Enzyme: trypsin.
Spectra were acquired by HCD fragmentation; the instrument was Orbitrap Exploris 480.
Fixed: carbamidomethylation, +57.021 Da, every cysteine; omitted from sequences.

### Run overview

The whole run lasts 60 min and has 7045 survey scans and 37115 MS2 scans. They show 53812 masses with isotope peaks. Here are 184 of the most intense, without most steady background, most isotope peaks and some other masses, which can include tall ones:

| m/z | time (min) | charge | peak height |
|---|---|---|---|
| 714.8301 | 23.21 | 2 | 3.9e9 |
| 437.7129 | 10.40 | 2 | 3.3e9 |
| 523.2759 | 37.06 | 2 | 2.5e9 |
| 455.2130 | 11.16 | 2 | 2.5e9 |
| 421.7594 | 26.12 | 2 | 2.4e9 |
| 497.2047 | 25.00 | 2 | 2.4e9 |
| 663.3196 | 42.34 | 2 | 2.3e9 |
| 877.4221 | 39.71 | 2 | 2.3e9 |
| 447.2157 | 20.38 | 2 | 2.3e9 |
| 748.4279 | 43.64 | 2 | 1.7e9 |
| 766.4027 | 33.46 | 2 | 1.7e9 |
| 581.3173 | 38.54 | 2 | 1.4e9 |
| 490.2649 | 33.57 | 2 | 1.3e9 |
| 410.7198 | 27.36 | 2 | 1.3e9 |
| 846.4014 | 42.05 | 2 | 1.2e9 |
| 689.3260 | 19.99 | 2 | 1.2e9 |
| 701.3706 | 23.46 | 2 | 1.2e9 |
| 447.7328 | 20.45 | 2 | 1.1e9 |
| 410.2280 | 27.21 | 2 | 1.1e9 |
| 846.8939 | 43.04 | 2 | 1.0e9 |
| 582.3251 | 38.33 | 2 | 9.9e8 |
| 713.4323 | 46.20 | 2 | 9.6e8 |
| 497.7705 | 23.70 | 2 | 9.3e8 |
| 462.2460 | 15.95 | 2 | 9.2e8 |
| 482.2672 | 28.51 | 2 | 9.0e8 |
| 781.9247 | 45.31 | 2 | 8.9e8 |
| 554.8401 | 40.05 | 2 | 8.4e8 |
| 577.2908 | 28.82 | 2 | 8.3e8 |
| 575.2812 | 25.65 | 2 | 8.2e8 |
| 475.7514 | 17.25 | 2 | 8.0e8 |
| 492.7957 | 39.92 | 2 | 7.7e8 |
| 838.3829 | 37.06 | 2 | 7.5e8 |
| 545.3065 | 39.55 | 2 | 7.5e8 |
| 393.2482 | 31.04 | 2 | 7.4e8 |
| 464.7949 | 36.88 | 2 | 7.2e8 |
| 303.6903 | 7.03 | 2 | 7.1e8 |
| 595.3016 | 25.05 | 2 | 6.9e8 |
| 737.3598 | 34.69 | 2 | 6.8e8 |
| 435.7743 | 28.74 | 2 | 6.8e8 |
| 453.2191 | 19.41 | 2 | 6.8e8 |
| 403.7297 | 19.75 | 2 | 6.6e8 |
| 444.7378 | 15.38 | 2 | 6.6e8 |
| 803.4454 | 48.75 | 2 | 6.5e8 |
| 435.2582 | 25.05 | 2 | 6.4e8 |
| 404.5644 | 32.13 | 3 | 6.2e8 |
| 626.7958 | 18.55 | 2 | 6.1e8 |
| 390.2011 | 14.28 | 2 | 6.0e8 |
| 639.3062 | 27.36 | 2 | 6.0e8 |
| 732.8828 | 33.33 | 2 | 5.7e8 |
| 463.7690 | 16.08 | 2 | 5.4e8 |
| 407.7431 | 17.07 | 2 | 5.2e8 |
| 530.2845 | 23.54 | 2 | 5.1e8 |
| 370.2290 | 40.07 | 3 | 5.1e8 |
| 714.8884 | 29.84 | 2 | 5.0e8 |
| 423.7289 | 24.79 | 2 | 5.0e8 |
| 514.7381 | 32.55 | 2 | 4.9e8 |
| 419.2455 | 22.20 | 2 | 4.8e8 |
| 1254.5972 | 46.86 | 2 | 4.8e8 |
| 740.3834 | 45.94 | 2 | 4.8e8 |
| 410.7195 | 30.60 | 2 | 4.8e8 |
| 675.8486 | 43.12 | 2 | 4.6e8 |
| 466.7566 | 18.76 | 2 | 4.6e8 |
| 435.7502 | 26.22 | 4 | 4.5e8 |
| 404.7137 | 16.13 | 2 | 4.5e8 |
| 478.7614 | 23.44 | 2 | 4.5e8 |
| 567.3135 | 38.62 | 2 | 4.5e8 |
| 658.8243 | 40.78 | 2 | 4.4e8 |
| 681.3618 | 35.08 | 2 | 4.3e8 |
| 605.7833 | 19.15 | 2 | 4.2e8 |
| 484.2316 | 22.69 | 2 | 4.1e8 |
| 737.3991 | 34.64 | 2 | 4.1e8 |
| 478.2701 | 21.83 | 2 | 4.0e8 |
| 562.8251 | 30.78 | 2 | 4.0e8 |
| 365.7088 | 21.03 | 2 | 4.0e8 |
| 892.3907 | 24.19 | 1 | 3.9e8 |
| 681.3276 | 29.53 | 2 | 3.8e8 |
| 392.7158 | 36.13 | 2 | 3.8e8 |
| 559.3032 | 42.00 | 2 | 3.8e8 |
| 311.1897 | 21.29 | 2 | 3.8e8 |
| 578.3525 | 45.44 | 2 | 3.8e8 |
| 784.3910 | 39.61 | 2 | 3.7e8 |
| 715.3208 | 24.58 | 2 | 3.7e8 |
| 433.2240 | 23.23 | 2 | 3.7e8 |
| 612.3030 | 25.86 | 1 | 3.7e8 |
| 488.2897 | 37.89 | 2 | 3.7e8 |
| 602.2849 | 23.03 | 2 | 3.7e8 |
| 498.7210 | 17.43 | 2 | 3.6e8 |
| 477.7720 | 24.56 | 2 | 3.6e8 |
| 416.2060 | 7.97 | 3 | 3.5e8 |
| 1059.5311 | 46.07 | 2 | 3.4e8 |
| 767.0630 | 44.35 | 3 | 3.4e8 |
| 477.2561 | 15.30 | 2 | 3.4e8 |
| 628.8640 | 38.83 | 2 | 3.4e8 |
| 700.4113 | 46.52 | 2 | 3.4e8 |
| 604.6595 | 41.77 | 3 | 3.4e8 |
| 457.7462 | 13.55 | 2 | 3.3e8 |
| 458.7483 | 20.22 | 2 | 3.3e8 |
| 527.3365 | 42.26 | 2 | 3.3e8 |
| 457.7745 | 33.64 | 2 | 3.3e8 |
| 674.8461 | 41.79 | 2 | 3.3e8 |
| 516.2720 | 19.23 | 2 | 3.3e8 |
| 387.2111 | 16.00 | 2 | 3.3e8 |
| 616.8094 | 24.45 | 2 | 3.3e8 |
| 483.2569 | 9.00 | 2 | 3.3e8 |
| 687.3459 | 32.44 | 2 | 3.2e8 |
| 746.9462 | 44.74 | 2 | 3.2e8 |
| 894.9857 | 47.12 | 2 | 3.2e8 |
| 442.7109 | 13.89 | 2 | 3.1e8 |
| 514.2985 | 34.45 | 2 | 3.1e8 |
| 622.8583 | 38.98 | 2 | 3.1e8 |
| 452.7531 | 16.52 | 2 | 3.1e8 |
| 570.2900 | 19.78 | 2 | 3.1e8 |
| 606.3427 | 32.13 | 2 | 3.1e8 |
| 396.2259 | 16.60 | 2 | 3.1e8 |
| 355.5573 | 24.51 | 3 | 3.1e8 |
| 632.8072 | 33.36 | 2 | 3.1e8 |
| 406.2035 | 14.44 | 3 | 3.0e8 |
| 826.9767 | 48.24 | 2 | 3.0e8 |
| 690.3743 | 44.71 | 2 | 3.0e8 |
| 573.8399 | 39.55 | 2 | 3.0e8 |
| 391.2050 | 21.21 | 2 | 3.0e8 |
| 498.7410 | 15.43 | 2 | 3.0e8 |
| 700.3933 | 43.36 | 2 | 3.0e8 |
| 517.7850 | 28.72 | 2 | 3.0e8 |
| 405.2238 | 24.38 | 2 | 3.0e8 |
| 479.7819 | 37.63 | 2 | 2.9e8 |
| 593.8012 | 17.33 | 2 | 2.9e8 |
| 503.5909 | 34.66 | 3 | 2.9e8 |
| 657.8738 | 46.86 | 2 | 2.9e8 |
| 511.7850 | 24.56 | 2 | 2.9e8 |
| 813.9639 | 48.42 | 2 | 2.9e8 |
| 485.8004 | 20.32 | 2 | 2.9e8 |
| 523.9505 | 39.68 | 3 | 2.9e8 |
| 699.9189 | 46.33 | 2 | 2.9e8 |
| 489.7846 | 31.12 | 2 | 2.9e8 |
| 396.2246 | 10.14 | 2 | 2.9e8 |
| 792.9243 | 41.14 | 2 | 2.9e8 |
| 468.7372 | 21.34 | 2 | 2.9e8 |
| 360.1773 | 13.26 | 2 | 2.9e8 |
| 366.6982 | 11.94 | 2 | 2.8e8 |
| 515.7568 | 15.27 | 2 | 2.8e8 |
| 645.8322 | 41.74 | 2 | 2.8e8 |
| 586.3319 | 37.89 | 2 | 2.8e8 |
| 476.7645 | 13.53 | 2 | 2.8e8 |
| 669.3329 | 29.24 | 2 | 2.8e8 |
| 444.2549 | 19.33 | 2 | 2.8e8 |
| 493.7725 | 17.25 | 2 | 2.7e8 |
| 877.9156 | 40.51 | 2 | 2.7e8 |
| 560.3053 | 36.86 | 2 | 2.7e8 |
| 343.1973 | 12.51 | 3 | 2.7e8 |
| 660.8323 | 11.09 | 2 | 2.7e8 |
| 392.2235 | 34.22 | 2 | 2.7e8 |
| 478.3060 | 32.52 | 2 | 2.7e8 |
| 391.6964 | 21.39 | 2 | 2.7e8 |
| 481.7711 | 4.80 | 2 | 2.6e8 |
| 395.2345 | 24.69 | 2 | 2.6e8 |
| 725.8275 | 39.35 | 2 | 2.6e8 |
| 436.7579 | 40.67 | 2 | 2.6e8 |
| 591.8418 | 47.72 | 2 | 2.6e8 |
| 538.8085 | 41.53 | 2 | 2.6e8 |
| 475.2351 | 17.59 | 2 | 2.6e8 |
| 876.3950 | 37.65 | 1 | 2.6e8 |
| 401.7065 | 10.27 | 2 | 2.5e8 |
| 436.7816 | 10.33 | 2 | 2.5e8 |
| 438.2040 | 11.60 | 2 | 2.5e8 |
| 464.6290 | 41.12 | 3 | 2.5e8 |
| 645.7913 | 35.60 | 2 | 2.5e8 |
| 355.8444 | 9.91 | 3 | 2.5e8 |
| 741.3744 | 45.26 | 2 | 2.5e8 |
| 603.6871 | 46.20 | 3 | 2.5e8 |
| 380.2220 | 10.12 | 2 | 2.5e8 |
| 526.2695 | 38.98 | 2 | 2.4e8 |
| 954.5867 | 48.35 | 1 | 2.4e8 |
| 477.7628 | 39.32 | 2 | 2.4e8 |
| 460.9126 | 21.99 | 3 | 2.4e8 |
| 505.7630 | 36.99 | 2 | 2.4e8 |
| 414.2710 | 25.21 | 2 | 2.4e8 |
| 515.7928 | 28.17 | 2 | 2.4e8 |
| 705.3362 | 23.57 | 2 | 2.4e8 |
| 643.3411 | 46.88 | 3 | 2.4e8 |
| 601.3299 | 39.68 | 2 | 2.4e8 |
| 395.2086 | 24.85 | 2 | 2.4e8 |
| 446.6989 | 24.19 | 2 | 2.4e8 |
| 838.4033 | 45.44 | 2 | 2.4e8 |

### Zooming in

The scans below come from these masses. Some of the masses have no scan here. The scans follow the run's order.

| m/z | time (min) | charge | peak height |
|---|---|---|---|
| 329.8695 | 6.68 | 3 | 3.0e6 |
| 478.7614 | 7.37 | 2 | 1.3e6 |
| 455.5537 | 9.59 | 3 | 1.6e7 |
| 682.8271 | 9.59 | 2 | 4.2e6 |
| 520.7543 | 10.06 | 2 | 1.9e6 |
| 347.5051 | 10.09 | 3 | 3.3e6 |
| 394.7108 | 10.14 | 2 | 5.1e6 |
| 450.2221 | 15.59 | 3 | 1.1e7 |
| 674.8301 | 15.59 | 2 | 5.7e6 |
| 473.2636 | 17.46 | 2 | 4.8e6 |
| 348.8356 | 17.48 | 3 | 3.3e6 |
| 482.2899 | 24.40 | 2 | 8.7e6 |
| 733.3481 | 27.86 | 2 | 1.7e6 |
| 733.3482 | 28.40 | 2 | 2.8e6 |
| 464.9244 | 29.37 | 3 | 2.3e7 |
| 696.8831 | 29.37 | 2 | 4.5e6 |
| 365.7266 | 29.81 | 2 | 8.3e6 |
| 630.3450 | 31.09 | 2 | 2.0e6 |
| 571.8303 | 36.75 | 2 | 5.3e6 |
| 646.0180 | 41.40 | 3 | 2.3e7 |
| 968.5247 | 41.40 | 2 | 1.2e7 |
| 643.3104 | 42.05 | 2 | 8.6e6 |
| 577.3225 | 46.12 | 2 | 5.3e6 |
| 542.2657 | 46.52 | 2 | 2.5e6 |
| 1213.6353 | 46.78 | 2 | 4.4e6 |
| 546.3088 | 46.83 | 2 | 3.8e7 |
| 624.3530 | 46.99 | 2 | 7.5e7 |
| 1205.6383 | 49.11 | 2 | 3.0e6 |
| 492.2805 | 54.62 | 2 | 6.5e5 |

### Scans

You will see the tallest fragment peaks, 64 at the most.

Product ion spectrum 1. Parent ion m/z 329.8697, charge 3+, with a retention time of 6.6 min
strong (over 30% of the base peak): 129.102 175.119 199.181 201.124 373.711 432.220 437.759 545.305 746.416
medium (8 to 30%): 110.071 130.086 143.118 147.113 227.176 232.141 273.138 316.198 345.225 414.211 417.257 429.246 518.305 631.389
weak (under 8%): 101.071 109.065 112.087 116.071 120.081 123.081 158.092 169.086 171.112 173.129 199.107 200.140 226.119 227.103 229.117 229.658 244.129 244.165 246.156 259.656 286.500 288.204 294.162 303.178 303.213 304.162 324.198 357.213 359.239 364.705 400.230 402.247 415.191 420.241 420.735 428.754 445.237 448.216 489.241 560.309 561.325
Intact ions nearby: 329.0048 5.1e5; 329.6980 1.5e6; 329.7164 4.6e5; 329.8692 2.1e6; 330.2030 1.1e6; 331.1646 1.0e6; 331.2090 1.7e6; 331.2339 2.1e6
Sequence: LKDLTNKR
Estimated confidence: confident
Runners-up: none close
Fragment annotation:
- 112.087: imm. R-NH3
- 158.092: y1-NH3
- 175.119: y1
- 259.656: y4^2
- 303.213: y2
- 316.198: y5^2
- 324.198: precursor-NH3^3
- 357.213: b3
- 364.705: y6-H2O^2
- 373.711: y6^2
- 400.230: y3-NH3
- 417.257: y3
- 428.754: y7-H2O^2
- 429.246: y7-NH3^2
- 437.759: y7^2
- 518.305: y4
- 631.389: y5
- 746.416: y6

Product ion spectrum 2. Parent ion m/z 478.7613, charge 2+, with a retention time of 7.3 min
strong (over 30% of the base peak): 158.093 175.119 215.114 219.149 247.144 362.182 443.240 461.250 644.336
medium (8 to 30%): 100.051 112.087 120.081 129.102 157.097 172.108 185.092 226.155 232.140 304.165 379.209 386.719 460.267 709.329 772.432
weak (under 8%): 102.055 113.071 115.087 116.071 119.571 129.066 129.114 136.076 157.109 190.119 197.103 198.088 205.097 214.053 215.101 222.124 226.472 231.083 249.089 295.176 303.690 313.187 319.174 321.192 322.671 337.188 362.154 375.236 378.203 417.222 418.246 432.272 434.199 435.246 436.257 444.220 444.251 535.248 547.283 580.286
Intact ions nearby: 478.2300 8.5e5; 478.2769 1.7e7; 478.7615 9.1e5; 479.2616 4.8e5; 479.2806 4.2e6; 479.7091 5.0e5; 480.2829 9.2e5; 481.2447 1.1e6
Sequence: none found

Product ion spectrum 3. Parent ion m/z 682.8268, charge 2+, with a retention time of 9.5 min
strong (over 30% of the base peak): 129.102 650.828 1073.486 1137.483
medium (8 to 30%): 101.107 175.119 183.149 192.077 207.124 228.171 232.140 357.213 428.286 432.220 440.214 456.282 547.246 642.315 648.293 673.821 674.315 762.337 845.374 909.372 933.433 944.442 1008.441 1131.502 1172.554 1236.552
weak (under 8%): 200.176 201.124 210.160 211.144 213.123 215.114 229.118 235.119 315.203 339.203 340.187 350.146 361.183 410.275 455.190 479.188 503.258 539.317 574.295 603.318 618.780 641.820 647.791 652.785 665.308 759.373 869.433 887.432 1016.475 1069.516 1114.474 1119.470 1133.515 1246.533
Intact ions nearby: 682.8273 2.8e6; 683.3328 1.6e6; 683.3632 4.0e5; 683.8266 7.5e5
Sequence: KVEVM(+15.99)NTDAEGR
Estimated confidence: confident
Runners-up: none close
Fragment annotation:
- 101.107: a1
- 175.119: y1
- 200.176: a2
- 201.124: VE-CO internal
- 210.160: b2-H2O
- 211.144: b2-NH3
- 215.114: y2-NH3
- 228.171: b2
- 229.118: VE internal
- 232.140: y2
- 339.203: b3-H2O
- 340.187: b3-NH3
- 357.213: b3
- 361.183: y3
- 428.286: a4
- 432.220: y4
- 455.190: y8^2
- 456.282: b4
- 539.317: b5-CH4SO
- 547.246: y5
- 603.318: b5
- 618.780: y11^2
- 648.293: y6
- 650.828: precursor-CH4SO^2
- 673.821: precursor-H2O^2
- 674.315: precursor-NH3^2
- 762.337: y7
- 845.374: y8-CH4SO
- 869.433: b8-CH4SO
- 909.372: y8
- 933.433: b8
- 944.442: y9-CH4SO
- 1008.441: y9
- 1069.516: b10-CH4SO
- 1073.486: y10-CH4SO
- 1119.470: y10-H2O
- 1133.515: b10
- 1137.483: y10
- 1172.554: y11-CH4SO
- 1236.552: y11

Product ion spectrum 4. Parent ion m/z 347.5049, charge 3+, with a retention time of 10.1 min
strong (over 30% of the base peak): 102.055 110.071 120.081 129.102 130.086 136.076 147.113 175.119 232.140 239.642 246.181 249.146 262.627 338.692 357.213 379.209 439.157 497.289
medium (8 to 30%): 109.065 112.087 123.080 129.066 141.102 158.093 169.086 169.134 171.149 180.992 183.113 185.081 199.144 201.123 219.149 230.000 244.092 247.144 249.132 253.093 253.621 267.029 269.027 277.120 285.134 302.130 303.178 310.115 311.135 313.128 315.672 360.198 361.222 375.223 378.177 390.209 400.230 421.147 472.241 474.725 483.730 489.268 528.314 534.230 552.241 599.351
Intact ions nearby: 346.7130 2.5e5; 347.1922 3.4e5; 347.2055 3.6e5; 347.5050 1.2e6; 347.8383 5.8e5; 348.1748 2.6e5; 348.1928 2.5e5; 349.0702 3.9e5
Sequence: GDHELNEVK
Estimated confidence: confident
Runners-up: none close
Fragment annotation:
- 102.055: imm. E
- 110.071: imm. H
- 129.102: y1-H2O
- 130.086: y1-NH3
- 147.113: y1
- 246.181: y2
- 310.115: b3
- 357.213: y3-H2O
- 375.223: y3
- 421.147: b4-H2O
- 439.157: b4
- 472.241: y4-NH3
- 483.730: y8-NH3^2
- 489.268: y4
- 534.230: b5-H2O
- 552.241: b5

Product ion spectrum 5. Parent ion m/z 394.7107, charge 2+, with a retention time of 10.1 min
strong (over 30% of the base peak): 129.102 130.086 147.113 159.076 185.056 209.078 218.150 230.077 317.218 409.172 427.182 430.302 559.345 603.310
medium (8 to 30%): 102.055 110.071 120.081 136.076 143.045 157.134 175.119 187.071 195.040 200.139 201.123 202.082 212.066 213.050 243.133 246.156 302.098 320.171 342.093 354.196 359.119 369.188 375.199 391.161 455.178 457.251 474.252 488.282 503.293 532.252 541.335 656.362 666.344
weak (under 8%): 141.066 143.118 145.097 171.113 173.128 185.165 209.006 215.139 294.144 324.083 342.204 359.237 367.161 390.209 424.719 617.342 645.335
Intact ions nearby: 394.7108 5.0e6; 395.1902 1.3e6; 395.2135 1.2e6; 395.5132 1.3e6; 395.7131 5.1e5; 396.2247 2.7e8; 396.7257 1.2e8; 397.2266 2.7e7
Sequence: DNEIVAK
Estimated confidence: confident
Runners-up: none close
Fragment annotation:
- 102.055: imm. E
- 129.102: y1-H2O
- 130.086: y1-NH3
- 143.118: VA-CO internal
- 147.113: y1
- 171.113: VA internal
- 200.139: y2-H2O
- 201.123: y2-NH3
- 202.082: a2
- 212.066: b2-H2O
- 213.050: b2-NH3
- 215.139: EI-CO internal
- 218.150: y2
- 230.077: b2
- 243.133: EI internal
- 317.218: y3
- 342.093: b3-NH3
- 342.204: EIV internal
- 359.119: b3
- 430.302: y4
- 455.178: b4-NH3
- 541.335: y5-H2O
- 559.345: y5
- 656.362: y6-NH3

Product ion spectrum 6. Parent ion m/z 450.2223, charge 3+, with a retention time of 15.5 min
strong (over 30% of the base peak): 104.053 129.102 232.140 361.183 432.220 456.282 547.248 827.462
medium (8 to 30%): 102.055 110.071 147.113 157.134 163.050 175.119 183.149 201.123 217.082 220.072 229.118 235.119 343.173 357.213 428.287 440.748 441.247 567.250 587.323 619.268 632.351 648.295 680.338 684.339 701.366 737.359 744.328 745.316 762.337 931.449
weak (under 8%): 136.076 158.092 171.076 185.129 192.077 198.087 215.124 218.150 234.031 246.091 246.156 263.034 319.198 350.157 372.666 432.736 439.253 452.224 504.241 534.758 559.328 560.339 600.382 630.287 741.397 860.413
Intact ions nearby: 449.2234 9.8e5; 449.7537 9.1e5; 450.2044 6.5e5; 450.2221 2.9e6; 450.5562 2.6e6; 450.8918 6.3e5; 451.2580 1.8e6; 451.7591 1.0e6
Compared with scan 3, this peptide measures about 15.99 Da lighter. Recurring here: scan 3's b4, y1, y2, y3, y4, y5, y6 and y7. Moved by the same mass: that scan's b5 to 587.323.
Sequence: KVEVMNTDAEGR
Estimated confidence: confident
Runners-up: none close
Fragment annotation:
- 102.055: imm. E
- 104.053: imm. M
- 158.092: y1-NH3
- 175.119: y1
- 201.123: VE-CO internal
- 217.082: TD internal
- 229.118: VE internal
- 232.140: y2
- 246.091: MN internal
- 343.173: y3-H2O
- 357.213: b3
- 361.183: y3
- 372.666: y7-H2O^2
- 428.287: a4
- 432.220: y4
- 439.253: b4-NH3
- 456.282: b4
- 547.248: y5
- 559.328: a5
- 587.323: b5
- 630.287: y6-H2O
- 648.295: y6
- 684.339: b6-NH3
- 701.366: b6
- 744.328: y7-H2O
- 745.316: y7-NH3
- 762.337: y7
Probably co-isolated: IAPHAAAVDEEAR (3+), giving b2 185.129, y2 246.156, y4 504.241, y5 619.268, b7 632.351, y8 860.413, y9 931.449

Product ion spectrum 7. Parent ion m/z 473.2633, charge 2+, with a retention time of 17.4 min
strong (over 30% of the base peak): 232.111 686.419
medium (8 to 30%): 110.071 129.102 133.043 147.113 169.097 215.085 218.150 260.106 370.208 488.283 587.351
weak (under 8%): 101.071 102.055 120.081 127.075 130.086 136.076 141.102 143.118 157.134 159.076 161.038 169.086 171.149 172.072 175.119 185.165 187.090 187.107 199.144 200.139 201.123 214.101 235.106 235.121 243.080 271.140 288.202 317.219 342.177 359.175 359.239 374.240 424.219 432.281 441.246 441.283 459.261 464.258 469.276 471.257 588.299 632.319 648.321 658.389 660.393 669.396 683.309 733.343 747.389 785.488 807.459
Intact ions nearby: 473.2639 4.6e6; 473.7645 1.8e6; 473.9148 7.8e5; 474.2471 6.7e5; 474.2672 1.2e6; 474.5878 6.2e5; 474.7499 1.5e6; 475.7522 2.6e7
Sequence: CVVVNGVAK
Estimated confidence: confident
Runners-up: none close
Fragment annotation:
- 129.102: y1-H2O
- 130.086: y1-NH3
- 133.043: a1
- 147.113: y1
- 171.149: VV-CO internal
- 172.072: NG internal
- 199.144: VV internal
- 200.139: y2-H2O
- 201.123: y2-NH3
- 218.150: y2
- 232.111: a2
- 260.106: b2
- 271.140: VNG internal
- 317.219: y3
- 342.177: NGVA internal
- 359.175: b3
- 370.208: VVNG internal
- 374.240: y4
- 464.258: precursor-H2O^2
- 471.257: y5-NH3
- 488.283: y5
- 587.351: y6
- 669.396: y7-NH3
- 686.419: y7
- 785.488: y8

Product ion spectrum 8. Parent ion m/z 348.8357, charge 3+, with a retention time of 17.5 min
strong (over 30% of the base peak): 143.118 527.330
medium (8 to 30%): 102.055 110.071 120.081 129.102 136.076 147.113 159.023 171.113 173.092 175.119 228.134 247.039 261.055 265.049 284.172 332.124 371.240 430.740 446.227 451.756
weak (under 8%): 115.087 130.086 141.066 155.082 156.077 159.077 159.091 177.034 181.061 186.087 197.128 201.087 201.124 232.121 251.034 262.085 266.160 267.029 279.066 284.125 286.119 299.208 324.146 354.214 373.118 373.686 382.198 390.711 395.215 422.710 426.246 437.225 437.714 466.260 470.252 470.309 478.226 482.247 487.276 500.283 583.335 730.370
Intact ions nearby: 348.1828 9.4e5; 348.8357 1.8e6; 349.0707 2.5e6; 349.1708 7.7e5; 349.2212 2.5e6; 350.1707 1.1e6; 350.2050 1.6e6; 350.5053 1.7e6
Sequence: AENM(+15.99)LWHK
Estimated confidence: fairly confident
Runners-up: none close
Fragment annotation:
- 102.055: imm. E
- 110.071: imm. H
- 129.102: y1-H2O
- 130.086: y1-NH3
- 147.113: y1
- 159.091: imm. W
- 173.092: a2
- 201.087: b2
- 266.160: y2-H2O
- 284.172: y2
- 390.711: y6-CH4SO^2
- 422.710: y6^2
- 470.252: y3
- 478.226: y7-H2O^2
- 583.335: y4
- 730.370: y5

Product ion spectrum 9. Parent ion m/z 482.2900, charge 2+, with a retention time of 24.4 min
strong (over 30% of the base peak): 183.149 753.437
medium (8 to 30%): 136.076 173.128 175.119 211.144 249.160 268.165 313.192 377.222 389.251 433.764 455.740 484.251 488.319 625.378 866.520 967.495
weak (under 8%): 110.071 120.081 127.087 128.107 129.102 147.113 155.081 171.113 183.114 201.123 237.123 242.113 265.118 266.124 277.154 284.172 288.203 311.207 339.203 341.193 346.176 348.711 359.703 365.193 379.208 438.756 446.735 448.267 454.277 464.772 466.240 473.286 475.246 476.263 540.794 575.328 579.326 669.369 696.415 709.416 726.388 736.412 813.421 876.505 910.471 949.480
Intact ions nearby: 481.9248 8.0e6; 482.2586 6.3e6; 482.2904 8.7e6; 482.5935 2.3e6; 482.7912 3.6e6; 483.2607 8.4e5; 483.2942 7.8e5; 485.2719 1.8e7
Sequence: PIGAHVTLR
Estimated confidence: confident
Runners-up: none close
Fragment annotation:
- 110.071: imm. H
- 171.113: IG internal
- 173.128: VT-CO internal
- 175.119: y1
- 183.114: VT-H2O internal
- 183.149: a2
- 201.123: VT internal
- 211.144: b2
- 266.124: GAH internal
- 268.165: b3
- 288.203: y2
- 311.207: a4
- 313.192: y5^2
- 339.203: b4
- 348.711: y6^2
- 365.193: GAHV internal
- 377.222: y7^2
- 379.208: IGAH internal
- 389.251: y3
- 433.764: y8^2
- 448.267: a5
- 473.286: precursor-H2O^2
- 476.263: b5
- 488.319: y4
- 575.328: b6
- 625.378: y5
- 696.415: y6
- 736.412: y7-NH3
- 753.437: y7
- 866.520: y8

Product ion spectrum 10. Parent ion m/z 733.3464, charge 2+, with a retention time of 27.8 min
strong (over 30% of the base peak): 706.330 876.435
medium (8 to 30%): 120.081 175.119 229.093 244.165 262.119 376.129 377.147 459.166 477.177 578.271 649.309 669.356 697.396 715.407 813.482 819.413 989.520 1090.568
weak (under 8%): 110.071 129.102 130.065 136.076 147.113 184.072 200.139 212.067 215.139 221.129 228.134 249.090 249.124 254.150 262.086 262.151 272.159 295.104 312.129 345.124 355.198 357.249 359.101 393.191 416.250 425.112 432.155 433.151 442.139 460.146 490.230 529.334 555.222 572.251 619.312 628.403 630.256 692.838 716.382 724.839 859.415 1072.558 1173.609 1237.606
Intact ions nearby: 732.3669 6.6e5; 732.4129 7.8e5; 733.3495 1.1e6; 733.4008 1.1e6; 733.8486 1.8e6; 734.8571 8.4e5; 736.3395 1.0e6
Sequence: NNM(+15.99)TIGIGAGQMSR
Estimated confidence: confident
Runners-up: none close
Fragment annotation:
- 175.119: y1
- 212.067: b2-NH3
- 215.139: TI internal
- 228.134: GIG internal
- 229.093: b2
- 249.090: M(+15.99)T internal
- 254.150: TIG-H2O internal
- 262.086: NM(+15.99) internal
- 262.151: y2
- 272.159: TIG internal
- 312.129: b3-CH4SO
- 359.101: b3-NH3
- 376.129: b3
- 393.191: y3
- 459.166: b4-H2O
- 460.146: b4-NH3
- 477.177: b4
- 572.251: b5-H2O
- 578.271: y5
- 630.256: b6-NH3
- 649.309: y6
- 706.330: y7
- 724.839: precursor-NH3^2
- 819.413: y8
- 859.415: y9-NH3
- 876.435: y9
- 989.520: y10
- 1072.558: y11-H2O
- 1090.568: y11
- 1173.609: y12-CH4SO
- 1237.606: y12

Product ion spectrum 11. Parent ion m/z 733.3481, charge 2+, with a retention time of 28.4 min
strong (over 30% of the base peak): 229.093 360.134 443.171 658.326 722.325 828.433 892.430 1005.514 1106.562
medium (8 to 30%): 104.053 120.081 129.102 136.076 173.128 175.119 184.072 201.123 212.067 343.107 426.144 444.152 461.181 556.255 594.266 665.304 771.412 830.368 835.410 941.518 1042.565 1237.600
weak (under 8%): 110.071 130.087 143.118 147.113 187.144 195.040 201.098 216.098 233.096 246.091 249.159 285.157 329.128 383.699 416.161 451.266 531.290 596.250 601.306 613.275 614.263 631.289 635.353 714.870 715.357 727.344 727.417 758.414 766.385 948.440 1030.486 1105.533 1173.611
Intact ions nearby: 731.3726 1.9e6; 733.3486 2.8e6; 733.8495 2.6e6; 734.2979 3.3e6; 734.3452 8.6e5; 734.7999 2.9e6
The same precursor as scan 10. A modification may sit on another residue here, which would move the fragments between the two sites. Recurring here: that scan's b2, y1 and y12.
Sequence: NNMTIGIGAGQM(+15.99)SR
Estimated confidence: confident
Runners-up: none close
Fragment annotation:
- 104.053: imm. M
- 175.119: y1
- 201.098: a2
- 212.067: b2-NH3
- 229.093: b2
- 233.096: MT internal
- 246.091: NM internal
- 343.107: b3-NH3
- 360.134: b3
- 443.171: b4-H2O
- 444.152: b4-NH3
- 461.181: b4
- 556.255: b5-H2O
- 594.266: y5
- 601.306: y6-CH4SO
- 613.275: b6-H2O
- 614.263: b6-NH3
- 631.289: b6
- 658.326: y7-CH4SO
- 665.304: y6
- 722.325: y7
- 727.344: b7-NH3
- 771.412: y8-CH4SO
- 828.433: y9-CH4SO
- 835.410: y8
- 892.430: y9
- 941.518: y10-CH4SO
- 1005.514: y10
- 1042.565: y11-CH4SO
- 1106.562: y11
- 1173.611: y12-CH4SO
- 1237.600: y12

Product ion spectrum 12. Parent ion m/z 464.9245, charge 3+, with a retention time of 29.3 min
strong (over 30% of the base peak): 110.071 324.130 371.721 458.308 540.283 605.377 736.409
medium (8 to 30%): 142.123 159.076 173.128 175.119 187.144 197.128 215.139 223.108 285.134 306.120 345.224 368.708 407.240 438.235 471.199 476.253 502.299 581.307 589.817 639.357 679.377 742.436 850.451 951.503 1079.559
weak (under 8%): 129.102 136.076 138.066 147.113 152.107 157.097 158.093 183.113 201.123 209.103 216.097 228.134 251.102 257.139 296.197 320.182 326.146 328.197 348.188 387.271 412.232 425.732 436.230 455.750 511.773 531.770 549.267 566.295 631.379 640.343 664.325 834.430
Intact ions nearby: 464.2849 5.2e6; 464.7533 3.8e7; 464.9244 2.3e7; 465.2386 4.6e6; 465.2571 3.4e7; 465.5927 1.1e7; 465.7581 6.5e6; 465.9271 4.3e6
Sequence: LTVGATNPHDVLR
Estimated confidence: confident
Runners-up: none close
Fragment annotation:
- 110.071: imm. H
- 158.093: y1-NH3
- 175.119: y1
- 187.144: a2
- 197.128: b2-H2O
- 215.139: b2
- 228.134: VGA internal
- 296.197: b3-H2O
- 320.182: y5^2
- 368.708: y6^2
- 387.271: y3
- 425.732: y7^2
- 476.253: y8^2
- 502.299: y4
- 511.773: y9^2
- 531.770: y10-NH3^2
- 540.283: y10^2
- 581.307: y11-NH3^2
- 589.817: y11^2
- 639.357: y5
- 640.343: y12^2
- 736.409: y6
- 850.451: y7
- 951.503: y8
- 1079.559: y10
Probably co-isolated: DAHFIGLR (2+), giving b3 324.130, y3 345.224, y4 458.308, b4 471.199, y5 605.377, y6 742.436

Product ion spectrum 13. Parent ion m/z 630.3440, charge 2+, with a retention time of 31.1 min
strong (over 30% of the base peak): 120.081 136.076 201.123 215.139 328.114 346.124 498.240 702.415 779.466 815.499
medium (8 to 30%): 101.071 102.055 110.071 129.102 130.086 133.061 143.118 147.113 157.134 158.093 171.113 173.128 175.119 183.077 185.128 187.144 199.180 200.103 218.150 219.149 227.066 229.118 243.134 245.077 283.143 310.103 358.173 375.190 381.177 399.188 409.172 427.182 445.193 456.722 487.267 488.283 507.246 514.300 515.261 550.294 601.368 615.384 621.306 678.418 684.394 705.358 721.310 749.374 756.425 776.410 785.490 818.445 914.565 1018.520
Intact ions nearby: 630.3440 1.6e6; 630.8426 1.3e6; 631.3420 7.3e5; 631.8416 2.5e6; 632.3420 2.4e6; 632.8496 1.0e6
Sequence: EDTVIGSNVVVK
Estimated confidence: fairly confident
Runners-up: none close
Fragment annotation:
- 102.055: a1
- 129.102: y1-H2O
- 130.086: y1-NH3
- 147.113: y1
- 227.066: b2-H2O
- 245.077: b2
- 328.114: b3-H2O
- 346.124: b3
- 358.173: GSNV internal
- 427.182: b4-H2O
- 445.193: b4
- 702.415: y7
- 815.499: y8
- 914.565: y9

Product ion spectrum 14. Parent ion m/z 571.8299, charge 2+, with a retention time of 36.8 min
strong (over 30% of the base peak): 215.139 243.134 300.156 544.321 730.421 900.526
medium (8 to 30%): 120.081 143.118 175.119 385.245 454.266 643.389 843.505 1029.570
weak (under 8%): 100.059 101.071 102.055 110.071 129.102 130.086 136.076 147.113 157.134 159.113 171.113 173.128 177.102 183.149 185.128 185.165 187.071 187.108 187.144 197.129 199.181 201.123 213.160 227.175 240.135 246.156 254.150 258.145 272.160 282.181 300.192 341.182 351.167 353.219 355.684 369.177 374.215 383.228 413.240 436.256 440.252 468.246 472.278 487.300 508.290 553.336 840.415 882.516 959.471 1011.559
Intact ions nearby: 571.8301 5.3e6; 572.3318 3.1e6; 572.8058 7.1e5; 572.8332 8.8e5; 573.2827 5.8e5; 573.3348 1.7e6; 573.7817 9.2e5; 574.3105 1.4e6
Sequence: IEGLSVGLQAR
Estimated confidence: confident
Runners-up: none close
Fragment annotation:
- 101.071: imm. Q
- 102.055: imm. E
- 143.118: GL-CO internal
- 159.113: SV-CO internal
- 171.113: GL internal
- 173.128: LS-CO internal
- 175.119: y1
- 187.071: EG internal
- 187.108: SV internal
- 201.123: LS internal
- 215.139: a2
- 240.135: GLS-H2O internal
- 243.134: b2
- 246.156: y2
- 258.145: GLS internal
- 272.160: a3
- 282.181: LSV-H2O internal
- 300.156: b3
- 300.192: LSV internal
- 374.215: y3
- 385.245: a4
- 413.240: b4
- 487.300: y4
- 544.321: y5
- 643.389: y6
- 730.421: y7
- 843.505: y8
- 882.516: y9-H2O
- 900.526: y9
- 1011.559: y10-H2O
- 1029.570: y10

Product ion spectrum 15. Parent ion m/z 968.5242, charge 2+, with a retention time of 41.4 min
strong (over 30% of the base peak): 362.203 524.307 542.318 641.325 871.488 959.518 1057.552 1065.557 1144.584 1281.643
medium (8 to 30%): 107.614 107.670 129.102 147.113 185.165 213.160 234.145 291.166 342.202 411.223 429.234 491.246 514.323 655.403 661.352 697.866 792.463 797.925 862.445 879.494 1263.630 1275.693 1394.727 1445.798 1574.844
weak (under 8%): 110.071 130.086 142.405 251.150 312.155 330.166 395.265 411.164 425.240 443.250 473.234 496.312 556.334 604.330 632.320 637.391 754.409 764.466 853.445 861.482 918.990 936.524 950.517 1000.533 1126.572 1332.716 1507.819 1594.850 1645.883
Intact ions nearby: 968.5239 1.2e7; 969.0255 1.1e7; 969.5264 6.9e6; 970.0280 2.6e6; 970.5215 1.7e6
Sequence: VIESLIHSGEPLGLEAGSK
Estimated confidence: confident
Runners-up: none close
Fragment annotation:
- 110.071: imm. H
- 129.102: y1-H2O
- 130.086: y1-NH3
- 147.113: y1
- 185.165: a2
- 213.160: b2
- 234.145: y2
- 251.150: IH internal
- 291.166: y3
- 312.155: IES-H2O internal
- 330.166: IES internal
- 342.202: b3
- 362.203: y4
- 411.164: HSGE internal
- 411.223: b4-H2O
- 429.234: b4
- 443.250: IESL internal
- 473.234: y5-H2O
- 491.246: y5
- 514.323: a5
- 524.307: b5-H2O
- 542.318: b5
- 604.330: y6
- 632.320: y13-H2O^2
- 637.391: b6-H2O
- 641.325: y13^2
- 655.403: b6
- 661.352: y7
- 697.866: y14^2
- 754.409: y15^2
- 764.466: a7
- 792.463: b7
- 797.925: y16^2
- 853.445: y17-H2O^2
- 861.482: b8-H2O
- 862.445: y17^2
- 871.488: y9
- 879.494: b8
- 918.990: y18^2
- 959.518: precursor-H2O^2
- 1000.533: y10
- 1057.552: y11
- 1065.557: b10
- 1126.572: y12-H2O
- 1144.584: y12
- 1263.630: y13-H2O
- 1275.693: b12
- 1281.643: y13
- 1332.716: b13
- 1394.727: y14
- 1445.798: b14
- 1507.819: y15
- 1574.844: b15
- 1594.850: y16
- 1645.883: b16

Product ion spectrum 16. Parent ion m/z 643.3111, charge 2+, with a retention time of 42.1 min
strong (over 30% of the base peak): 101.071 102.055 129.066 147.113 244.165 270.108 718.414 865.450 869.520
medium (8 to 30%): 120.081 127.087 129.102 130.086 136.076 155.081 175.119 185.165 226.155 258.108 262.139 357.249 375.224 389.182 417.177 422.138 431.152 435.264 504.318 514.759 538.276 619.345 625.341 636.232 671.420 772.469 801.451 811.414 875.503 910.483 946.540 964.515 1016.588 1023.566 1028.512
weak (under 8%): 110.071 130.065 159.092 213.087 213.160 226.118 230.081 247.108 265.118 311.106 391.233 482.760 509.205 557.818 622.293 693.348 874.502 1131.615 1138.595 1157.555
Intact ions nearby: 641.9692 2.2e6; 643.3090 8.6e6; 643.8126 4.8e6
Sequence: GAEYM(+15.99)VDFLPK
Estimated confidence: confident
Runners-up: none close
Fragment annotation:
- 101.071: a2
- 102.055: imm. E
- 120.081: imm. F
- 129.066: b2
- 129.102: y1-H2O
- 130.086: y1-NH3
- 136.076: imm. Y
- 147.113: y1
- 226.155: y2-H2O
- 244.165: y2
- 258.108: b3
- 311.106: YM(+15.99) internal
- 357.249: y3
- 482.760: y8-CH4SO^2
- 504.318: y4
- 509.205: M(+15.99)VDF internal
- 514.759: y8^2
- 619.345: y5
- 718.414: y6
- 801.451: y7-CH4SO
- 865.450: y7
- 964.515: y8-CH4SO
- 1028.512: y8
- 1157.555: y9

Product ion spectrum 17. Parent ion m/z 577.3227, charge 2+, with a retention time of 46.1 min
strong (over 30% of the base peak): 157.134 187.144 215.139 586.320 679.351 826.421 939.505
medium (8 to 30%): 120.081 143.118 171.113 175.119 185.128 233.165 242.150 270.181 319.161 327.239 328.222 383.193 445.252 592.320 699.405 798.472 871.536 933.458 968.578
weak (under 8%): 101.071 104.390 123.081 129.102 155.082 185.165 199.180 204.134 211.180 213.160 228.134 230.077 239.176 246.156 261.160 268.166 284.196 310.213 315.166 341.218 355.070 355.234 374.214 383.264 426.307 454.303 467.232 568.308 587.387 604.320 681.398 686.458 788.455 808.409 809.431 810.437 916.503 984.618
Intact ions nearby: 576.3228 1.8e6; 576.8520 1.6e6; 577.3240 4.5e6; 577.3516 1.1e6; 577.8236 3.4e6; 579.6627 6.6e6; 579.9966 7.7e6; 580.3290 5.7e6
Sequence: TLLFSFAQAR
Estimated confidence: confident
Runners-up: none close
Fragment annotation:
- 101.071: imm. Q
- 120.081: imm. F
- 175.119: y1
- 187.144: a2
- 215.139: b2
- 233.165: LF-CO internal
- 246.156: y2
- 261.160: LF internal
- 310.213: b3-H2O
- 328.222: b3
- 374.214: y3
- 445.252: y4
- 592.320: y5
- 679.351: y6
- 808.409: y7-H2O
- 826.421: y7
- 939.505: y8

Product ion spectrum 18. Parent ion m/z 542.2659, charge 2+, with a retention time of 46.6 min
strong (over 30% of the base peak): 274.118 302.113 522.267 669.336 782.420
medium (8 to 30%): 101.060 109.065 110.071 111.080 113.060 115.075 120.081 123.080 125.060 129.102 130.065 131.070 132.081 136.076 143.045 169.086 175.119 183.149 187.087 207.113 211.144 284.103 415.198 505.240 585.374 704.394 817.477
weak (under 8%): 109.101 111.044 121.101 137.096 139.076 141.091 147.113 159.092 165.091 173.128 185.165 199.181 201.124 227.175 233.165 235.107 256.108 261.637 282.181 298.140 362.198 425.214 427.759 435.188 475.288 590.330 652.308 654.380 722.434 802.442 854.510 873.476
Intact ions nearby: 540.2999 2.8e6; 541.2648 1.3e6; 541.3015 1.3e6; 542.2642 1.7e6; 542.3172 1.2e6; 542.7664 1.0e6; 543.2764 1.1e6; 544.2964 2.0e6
Sequence: DWLFPSYR
Estimated confidence: confident
Runners-up: none close
Fragment annotation:
- 120.081: imm. F
- 136.076: imm. Y
- 159.092: imm. W
- 175.119: y1
- 261.637: y4^2
- 274.118: a2
- 284.103: b2-H2O
- 302.113: b2
- 415.198: b3
- 425.214: y3
- 505.240: y4-NH3
- 522.267: y4
- 652.308: y5-NH3
- 669.336: y5
- 782.420: y6

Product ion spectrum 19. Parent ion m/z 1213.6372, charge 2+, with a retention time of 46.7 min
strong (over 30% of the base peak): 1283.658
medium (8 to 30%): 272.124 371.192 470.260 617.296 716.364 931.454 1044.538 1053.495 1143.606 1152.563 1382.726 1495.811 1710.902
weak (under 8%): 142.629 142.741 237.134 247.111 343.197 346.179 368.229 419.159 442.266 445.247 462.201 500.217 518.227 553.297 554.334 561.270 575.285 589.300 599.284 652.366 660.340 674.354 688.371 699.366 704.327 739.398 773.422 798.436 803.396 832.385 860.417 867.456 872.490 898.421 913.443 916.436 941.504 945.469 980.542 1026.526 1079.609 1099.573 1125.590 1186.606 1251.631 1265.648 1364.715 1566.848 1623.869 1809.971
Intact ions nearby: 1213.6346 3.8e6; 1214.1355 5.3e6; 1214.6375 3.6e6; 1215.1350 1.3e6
Sequence: GDVVVM(+15.99)VSGALVPSGTTNTASVHVL
Estimated confidence: confident
Runners-up: none close
Fragment annotation:
- 237.134: VH internal
- 247.111: VM(+15.99) internal
- 272.124: b3
- 343.197: a4
- 346.179: VVM(+15.99) internal
- 368.229: y3
- 371.192: b4
- 442.266: a5
- 445.247: VVVM(+15.99) internal
- 470.260: b5
- 553.297: b6-CH4SO
- 554.334: y5
- 589.300: a6
- 599.284: b6-H2O
- 617.296: b6
- 652.366: b7-CH4SO
- 688.371: a7
- 716.364: b7
- 739.398: y15-H2O^2
- 803.396: b8
- 860.417: b9
- 867.456: b10-CH4SO
- 913.443: b10-H2O
- 931.454: b10
- 941.504: y9
- 980.542: b11-CH4SO
- 1026.526: b11-H2O
- 1044.538: b11
- 1079.609: b12-CH4SO
- 1099.573: y11
- 1125.590: b12-H2O
- 1143.606: b12
- 1186.606: y12
- 1265.648: y13-H2O
- 1283.658: y13
- 1364.715: y14-H2O
- 1382.726: y14
- 1495.811: y15
- 1566.848: y16
- 1623.869: y17
- 1710.902: y18
- 1809.971: y19

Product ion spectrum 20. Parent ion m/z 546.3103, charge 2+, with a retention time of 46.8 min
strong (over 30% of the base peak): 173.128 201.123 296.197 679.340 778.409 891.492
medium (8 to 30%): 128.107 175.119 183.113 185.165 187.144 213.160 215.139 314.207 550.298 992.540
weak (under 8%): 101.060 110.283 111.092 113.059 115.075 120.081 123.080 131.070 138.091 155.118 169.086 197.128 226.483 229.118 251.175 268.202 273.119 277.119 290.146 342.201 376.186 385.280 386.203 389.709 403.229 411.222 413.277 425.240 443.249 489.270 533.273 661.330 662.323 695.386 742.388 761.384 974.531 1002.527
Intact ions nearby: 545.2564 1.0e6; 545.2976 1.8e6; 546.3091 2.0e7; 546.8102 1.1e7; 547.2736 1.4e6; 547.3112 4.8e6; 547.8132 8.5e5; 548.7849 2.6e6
Sequence: VTIVEFLDR
Estimated confidence: confident
Runners-up: none close
Fragment annotation:
- 120.081: imm. F
- 173.128: a2
- 175.119: y1
- 183.113: b2-H2O
- 185.165: IV-CO internal
- 187.144: TI-CO internal
- 197.128: TI-H2O internal
- 201.123: b2
- 213.160: IV internal
- 215.139: TI internal
- 229.118: VE internal
- 273.119: y2-NH3
- 277.119: EF internal
- 290.146: y2
- 296.197: b3-H2O
- 314.207: b3
- 342.201: IVE internal
- 376.186: VEF internal
- 385.280: a4
- 386.203: y3-NH3
- 389.709: y6^2
- 403.229: y3
- 413.277: b4
- 443.249: TIVE internal
- 489.270: IVEF internal
- 533.273: y4-NH3
- 550.298: y4
- 661.330: y5-H2O
- 679.340: y5
- 761.384: y6-NH3
- 778.409: y6
- 891.492: y7
- 974.531: y8-H2O
- 992.540: y8

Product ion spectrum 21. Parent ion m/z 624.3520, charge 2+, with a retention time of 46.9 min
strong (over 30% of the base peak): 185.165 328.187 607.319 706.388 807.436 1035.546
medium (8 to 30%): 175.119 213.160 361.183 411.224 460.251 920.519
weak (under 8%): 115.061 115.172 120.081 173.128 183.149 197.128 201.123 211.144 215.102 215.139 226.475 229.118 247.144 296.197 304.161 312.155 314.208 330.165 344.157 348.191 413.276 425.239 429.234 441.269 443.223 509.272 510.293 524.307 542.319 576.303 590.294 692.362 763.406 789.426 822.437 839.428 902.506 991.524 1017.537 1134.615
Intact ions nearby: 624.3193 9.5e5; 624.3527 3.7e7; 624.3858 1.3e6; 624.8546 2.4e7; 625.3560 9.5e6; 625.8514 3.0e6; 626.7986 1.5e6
Sequence: LVDLTVFVGER
Estimated confidence: confident
Runners-up: none close
Fragment annotation:
- 120.081: imm. F
- 173.128: TV-CO internal
- 175.119: y1
- 185.165: a2
- 197.128: LT-H2O internal
- 201.123: TV internal
- 213.160: b2
- 215.102: VD internal
- 215.139: LT internal
- 229.118: DL internal
- 247.144: VF internal
- 296.197: LTV-H2O internal
- 304.161: y2
- 312.155: DLT-H2O internal
- 314.208: LTV internal
- 328.187: b3
- 330.165: DLT internal
- 344.157: y3-NH3
- 348.191: TVF internal
- 361.183: y3
- 413.276: a4
- 429.234: VDLT internal
- 441.269: b4
- 443.223: y4-NH3
- 460.251: y4
- 509.272: y9-H2O^2
- 524.307: b5-H2O
- 542.319: b5
- 590.294: y5-NH3
- 607.319: y5
- 706.388: y6
- 789.426: y7-H2O
- 807.436: y7
- 902.506: y8-H2O
- 920.519: y8
- 1017.537: y9-H2O
- 1035.546: y9
- 1134.615: y10

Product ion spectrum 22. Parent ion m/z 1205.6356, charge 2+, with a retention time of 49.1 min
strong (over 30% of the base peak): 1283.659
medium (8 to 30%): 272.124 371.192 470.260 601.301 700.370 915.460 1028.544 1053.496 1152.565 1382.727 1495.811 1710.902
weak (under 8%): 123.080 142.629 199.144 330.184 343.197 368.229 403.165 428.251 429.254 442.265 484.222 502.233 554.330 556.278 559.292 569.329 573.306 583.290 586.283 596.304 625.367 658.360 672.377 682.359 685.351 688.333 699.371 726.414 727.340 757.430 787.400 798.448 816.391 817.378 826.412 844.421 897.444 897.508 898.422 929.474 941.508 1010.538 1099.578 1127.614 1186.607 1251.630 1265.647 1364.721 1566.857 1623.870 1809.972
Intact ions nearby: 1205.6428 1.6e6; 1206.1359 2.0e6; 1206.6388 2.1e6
Against scan 19, the neutral mass is about 16.00 Da lighter. Recurring here: that scan's y12, y13, y14, y15, y16, y17, y18 and y19. Moved by the same mass: scan 19's b6 to 601.301, b7 to 700.370, b8 to 787.400, b9 to 844.421, b10 to 915.460.
Sequence: GDVVVMVSGALVPSGTTNTASVHVL
Estimated confidence: confident
Runners-up: none close
Fragment annotation:
- 199.144: VV internal
- 272.124: b3
- 330.184: VVM internal
- 343.197: a4
- 368.229: y3
- 371.192: b4
- 429.254: VVVM internal
- 442.265: a5
- 470.260: b5
- 554.330: y5
- 573.306: a6
- 583.290: b6-H2O
- 601.301: b6
- 625.367: y6
- 672.377: a7
- 682.359: b7-H2O
- 700.370: b7
- 726.414: y7
- 787.400: b8
- 826.412: b9-H2O
- 844.421: b9
- 897.444: b10-H2O
- 915.460: b10
- 941.508: y9
- 1010.538: b11-H2O
- 1028.544: b11
- 1099.578: y11
- 1127.614: b12
- 1186.607: y12
- 1265.647: y13-H2O
- 1283.659: y13
- 1364.721: y14-H2O
- 1382.727: y14
- 1495.811: y15
- 1566.857: y16
- 1623.870: y17
- 1710.902: y18
- 1809.972: y19

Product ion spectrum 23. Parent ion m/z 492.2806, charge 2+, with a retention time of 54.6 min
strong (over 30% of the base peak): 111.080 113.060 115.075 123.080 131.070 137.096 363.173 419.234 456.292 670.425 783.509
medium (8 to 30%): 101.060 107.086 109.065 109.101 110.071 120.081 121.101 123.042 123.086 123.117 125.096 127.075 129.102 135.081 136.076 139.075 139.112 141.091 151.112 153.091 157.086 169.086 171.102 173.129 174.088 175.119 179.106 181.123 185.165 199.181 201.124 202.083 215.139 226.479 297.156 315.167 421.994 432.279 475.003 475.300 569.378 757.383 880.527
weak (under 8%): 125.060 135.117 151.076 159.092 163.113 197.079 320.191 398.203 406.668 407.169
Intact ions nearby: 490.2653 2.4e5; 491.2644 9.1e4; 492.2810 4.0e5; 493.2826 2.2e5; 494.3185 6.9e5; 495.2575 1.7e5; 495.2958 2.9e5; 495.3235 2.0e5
Sequence: unknown

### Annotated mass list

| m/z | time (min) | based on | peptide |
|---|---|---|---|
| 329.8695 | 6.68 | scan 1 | LKDLTNKR |
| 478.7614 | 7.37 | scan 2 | no label |
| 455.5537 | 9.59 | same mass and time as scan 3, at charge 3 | KVEVM(+15.99)NTDAEGR |
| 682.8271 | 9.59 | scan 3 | KVEVM(+15.99)NTDAEGR |
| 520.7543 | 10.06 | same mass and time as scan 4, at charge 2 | GDHELNEVK |
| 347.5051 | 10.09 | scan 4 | GDHELNEVK |
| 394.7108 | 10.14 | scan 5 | DNEIVAK |
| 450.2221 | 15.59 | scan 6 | KVEVMNTDAEGR |
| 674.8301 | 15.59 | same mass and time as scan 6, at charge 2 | KVEVMNTDAEGR |
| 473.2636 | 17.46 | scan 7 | CVVVNGVAK |
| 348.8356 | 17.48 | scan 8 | AENM(+15.99)LWHK |
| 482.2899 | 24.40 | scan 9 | PIGAHVTLR |
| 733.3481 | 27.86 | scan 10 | NNM(+15.99)TIGIGAGQMSR |
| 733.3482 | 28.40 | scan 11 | NNMTIGIGAGQM(+15.99)SR |
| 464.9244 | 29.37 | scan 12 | LTVGATNPHDVLR |
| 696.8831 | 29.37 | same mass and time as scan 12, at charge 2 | LTVGATNPHDVLR |
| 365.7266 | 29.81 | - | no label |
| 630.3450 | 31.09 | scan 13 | EDTVIGSNVVVK |
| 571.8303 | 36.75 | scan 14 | IEGLSVGLQAR |
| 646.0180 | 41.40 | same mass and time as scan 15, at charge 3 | VIESLIHSGEPLGLEAGSK |
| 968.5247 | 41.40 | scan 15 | VIESLIHSGEPLGLEAGSK |
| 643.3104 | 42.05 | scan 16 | GAEYM(+15.99)VDFLPK |
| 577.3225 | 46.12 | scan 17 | TLLFSFAQAR |
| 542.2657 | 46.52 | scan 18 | DWLFPSYR |
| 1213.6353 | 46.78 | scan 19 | GDVVVM(+15.99)VSGALVPSGTTNTASVHVL |
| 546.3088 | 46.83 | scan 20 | VTIVEFLDR |
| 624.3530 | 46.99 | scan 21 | LVDLTVFVGER |
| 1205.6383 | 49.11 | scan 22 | GDVVVMVSGALVPSGTTNTASVHVL |
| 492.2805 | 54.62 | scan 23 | no label |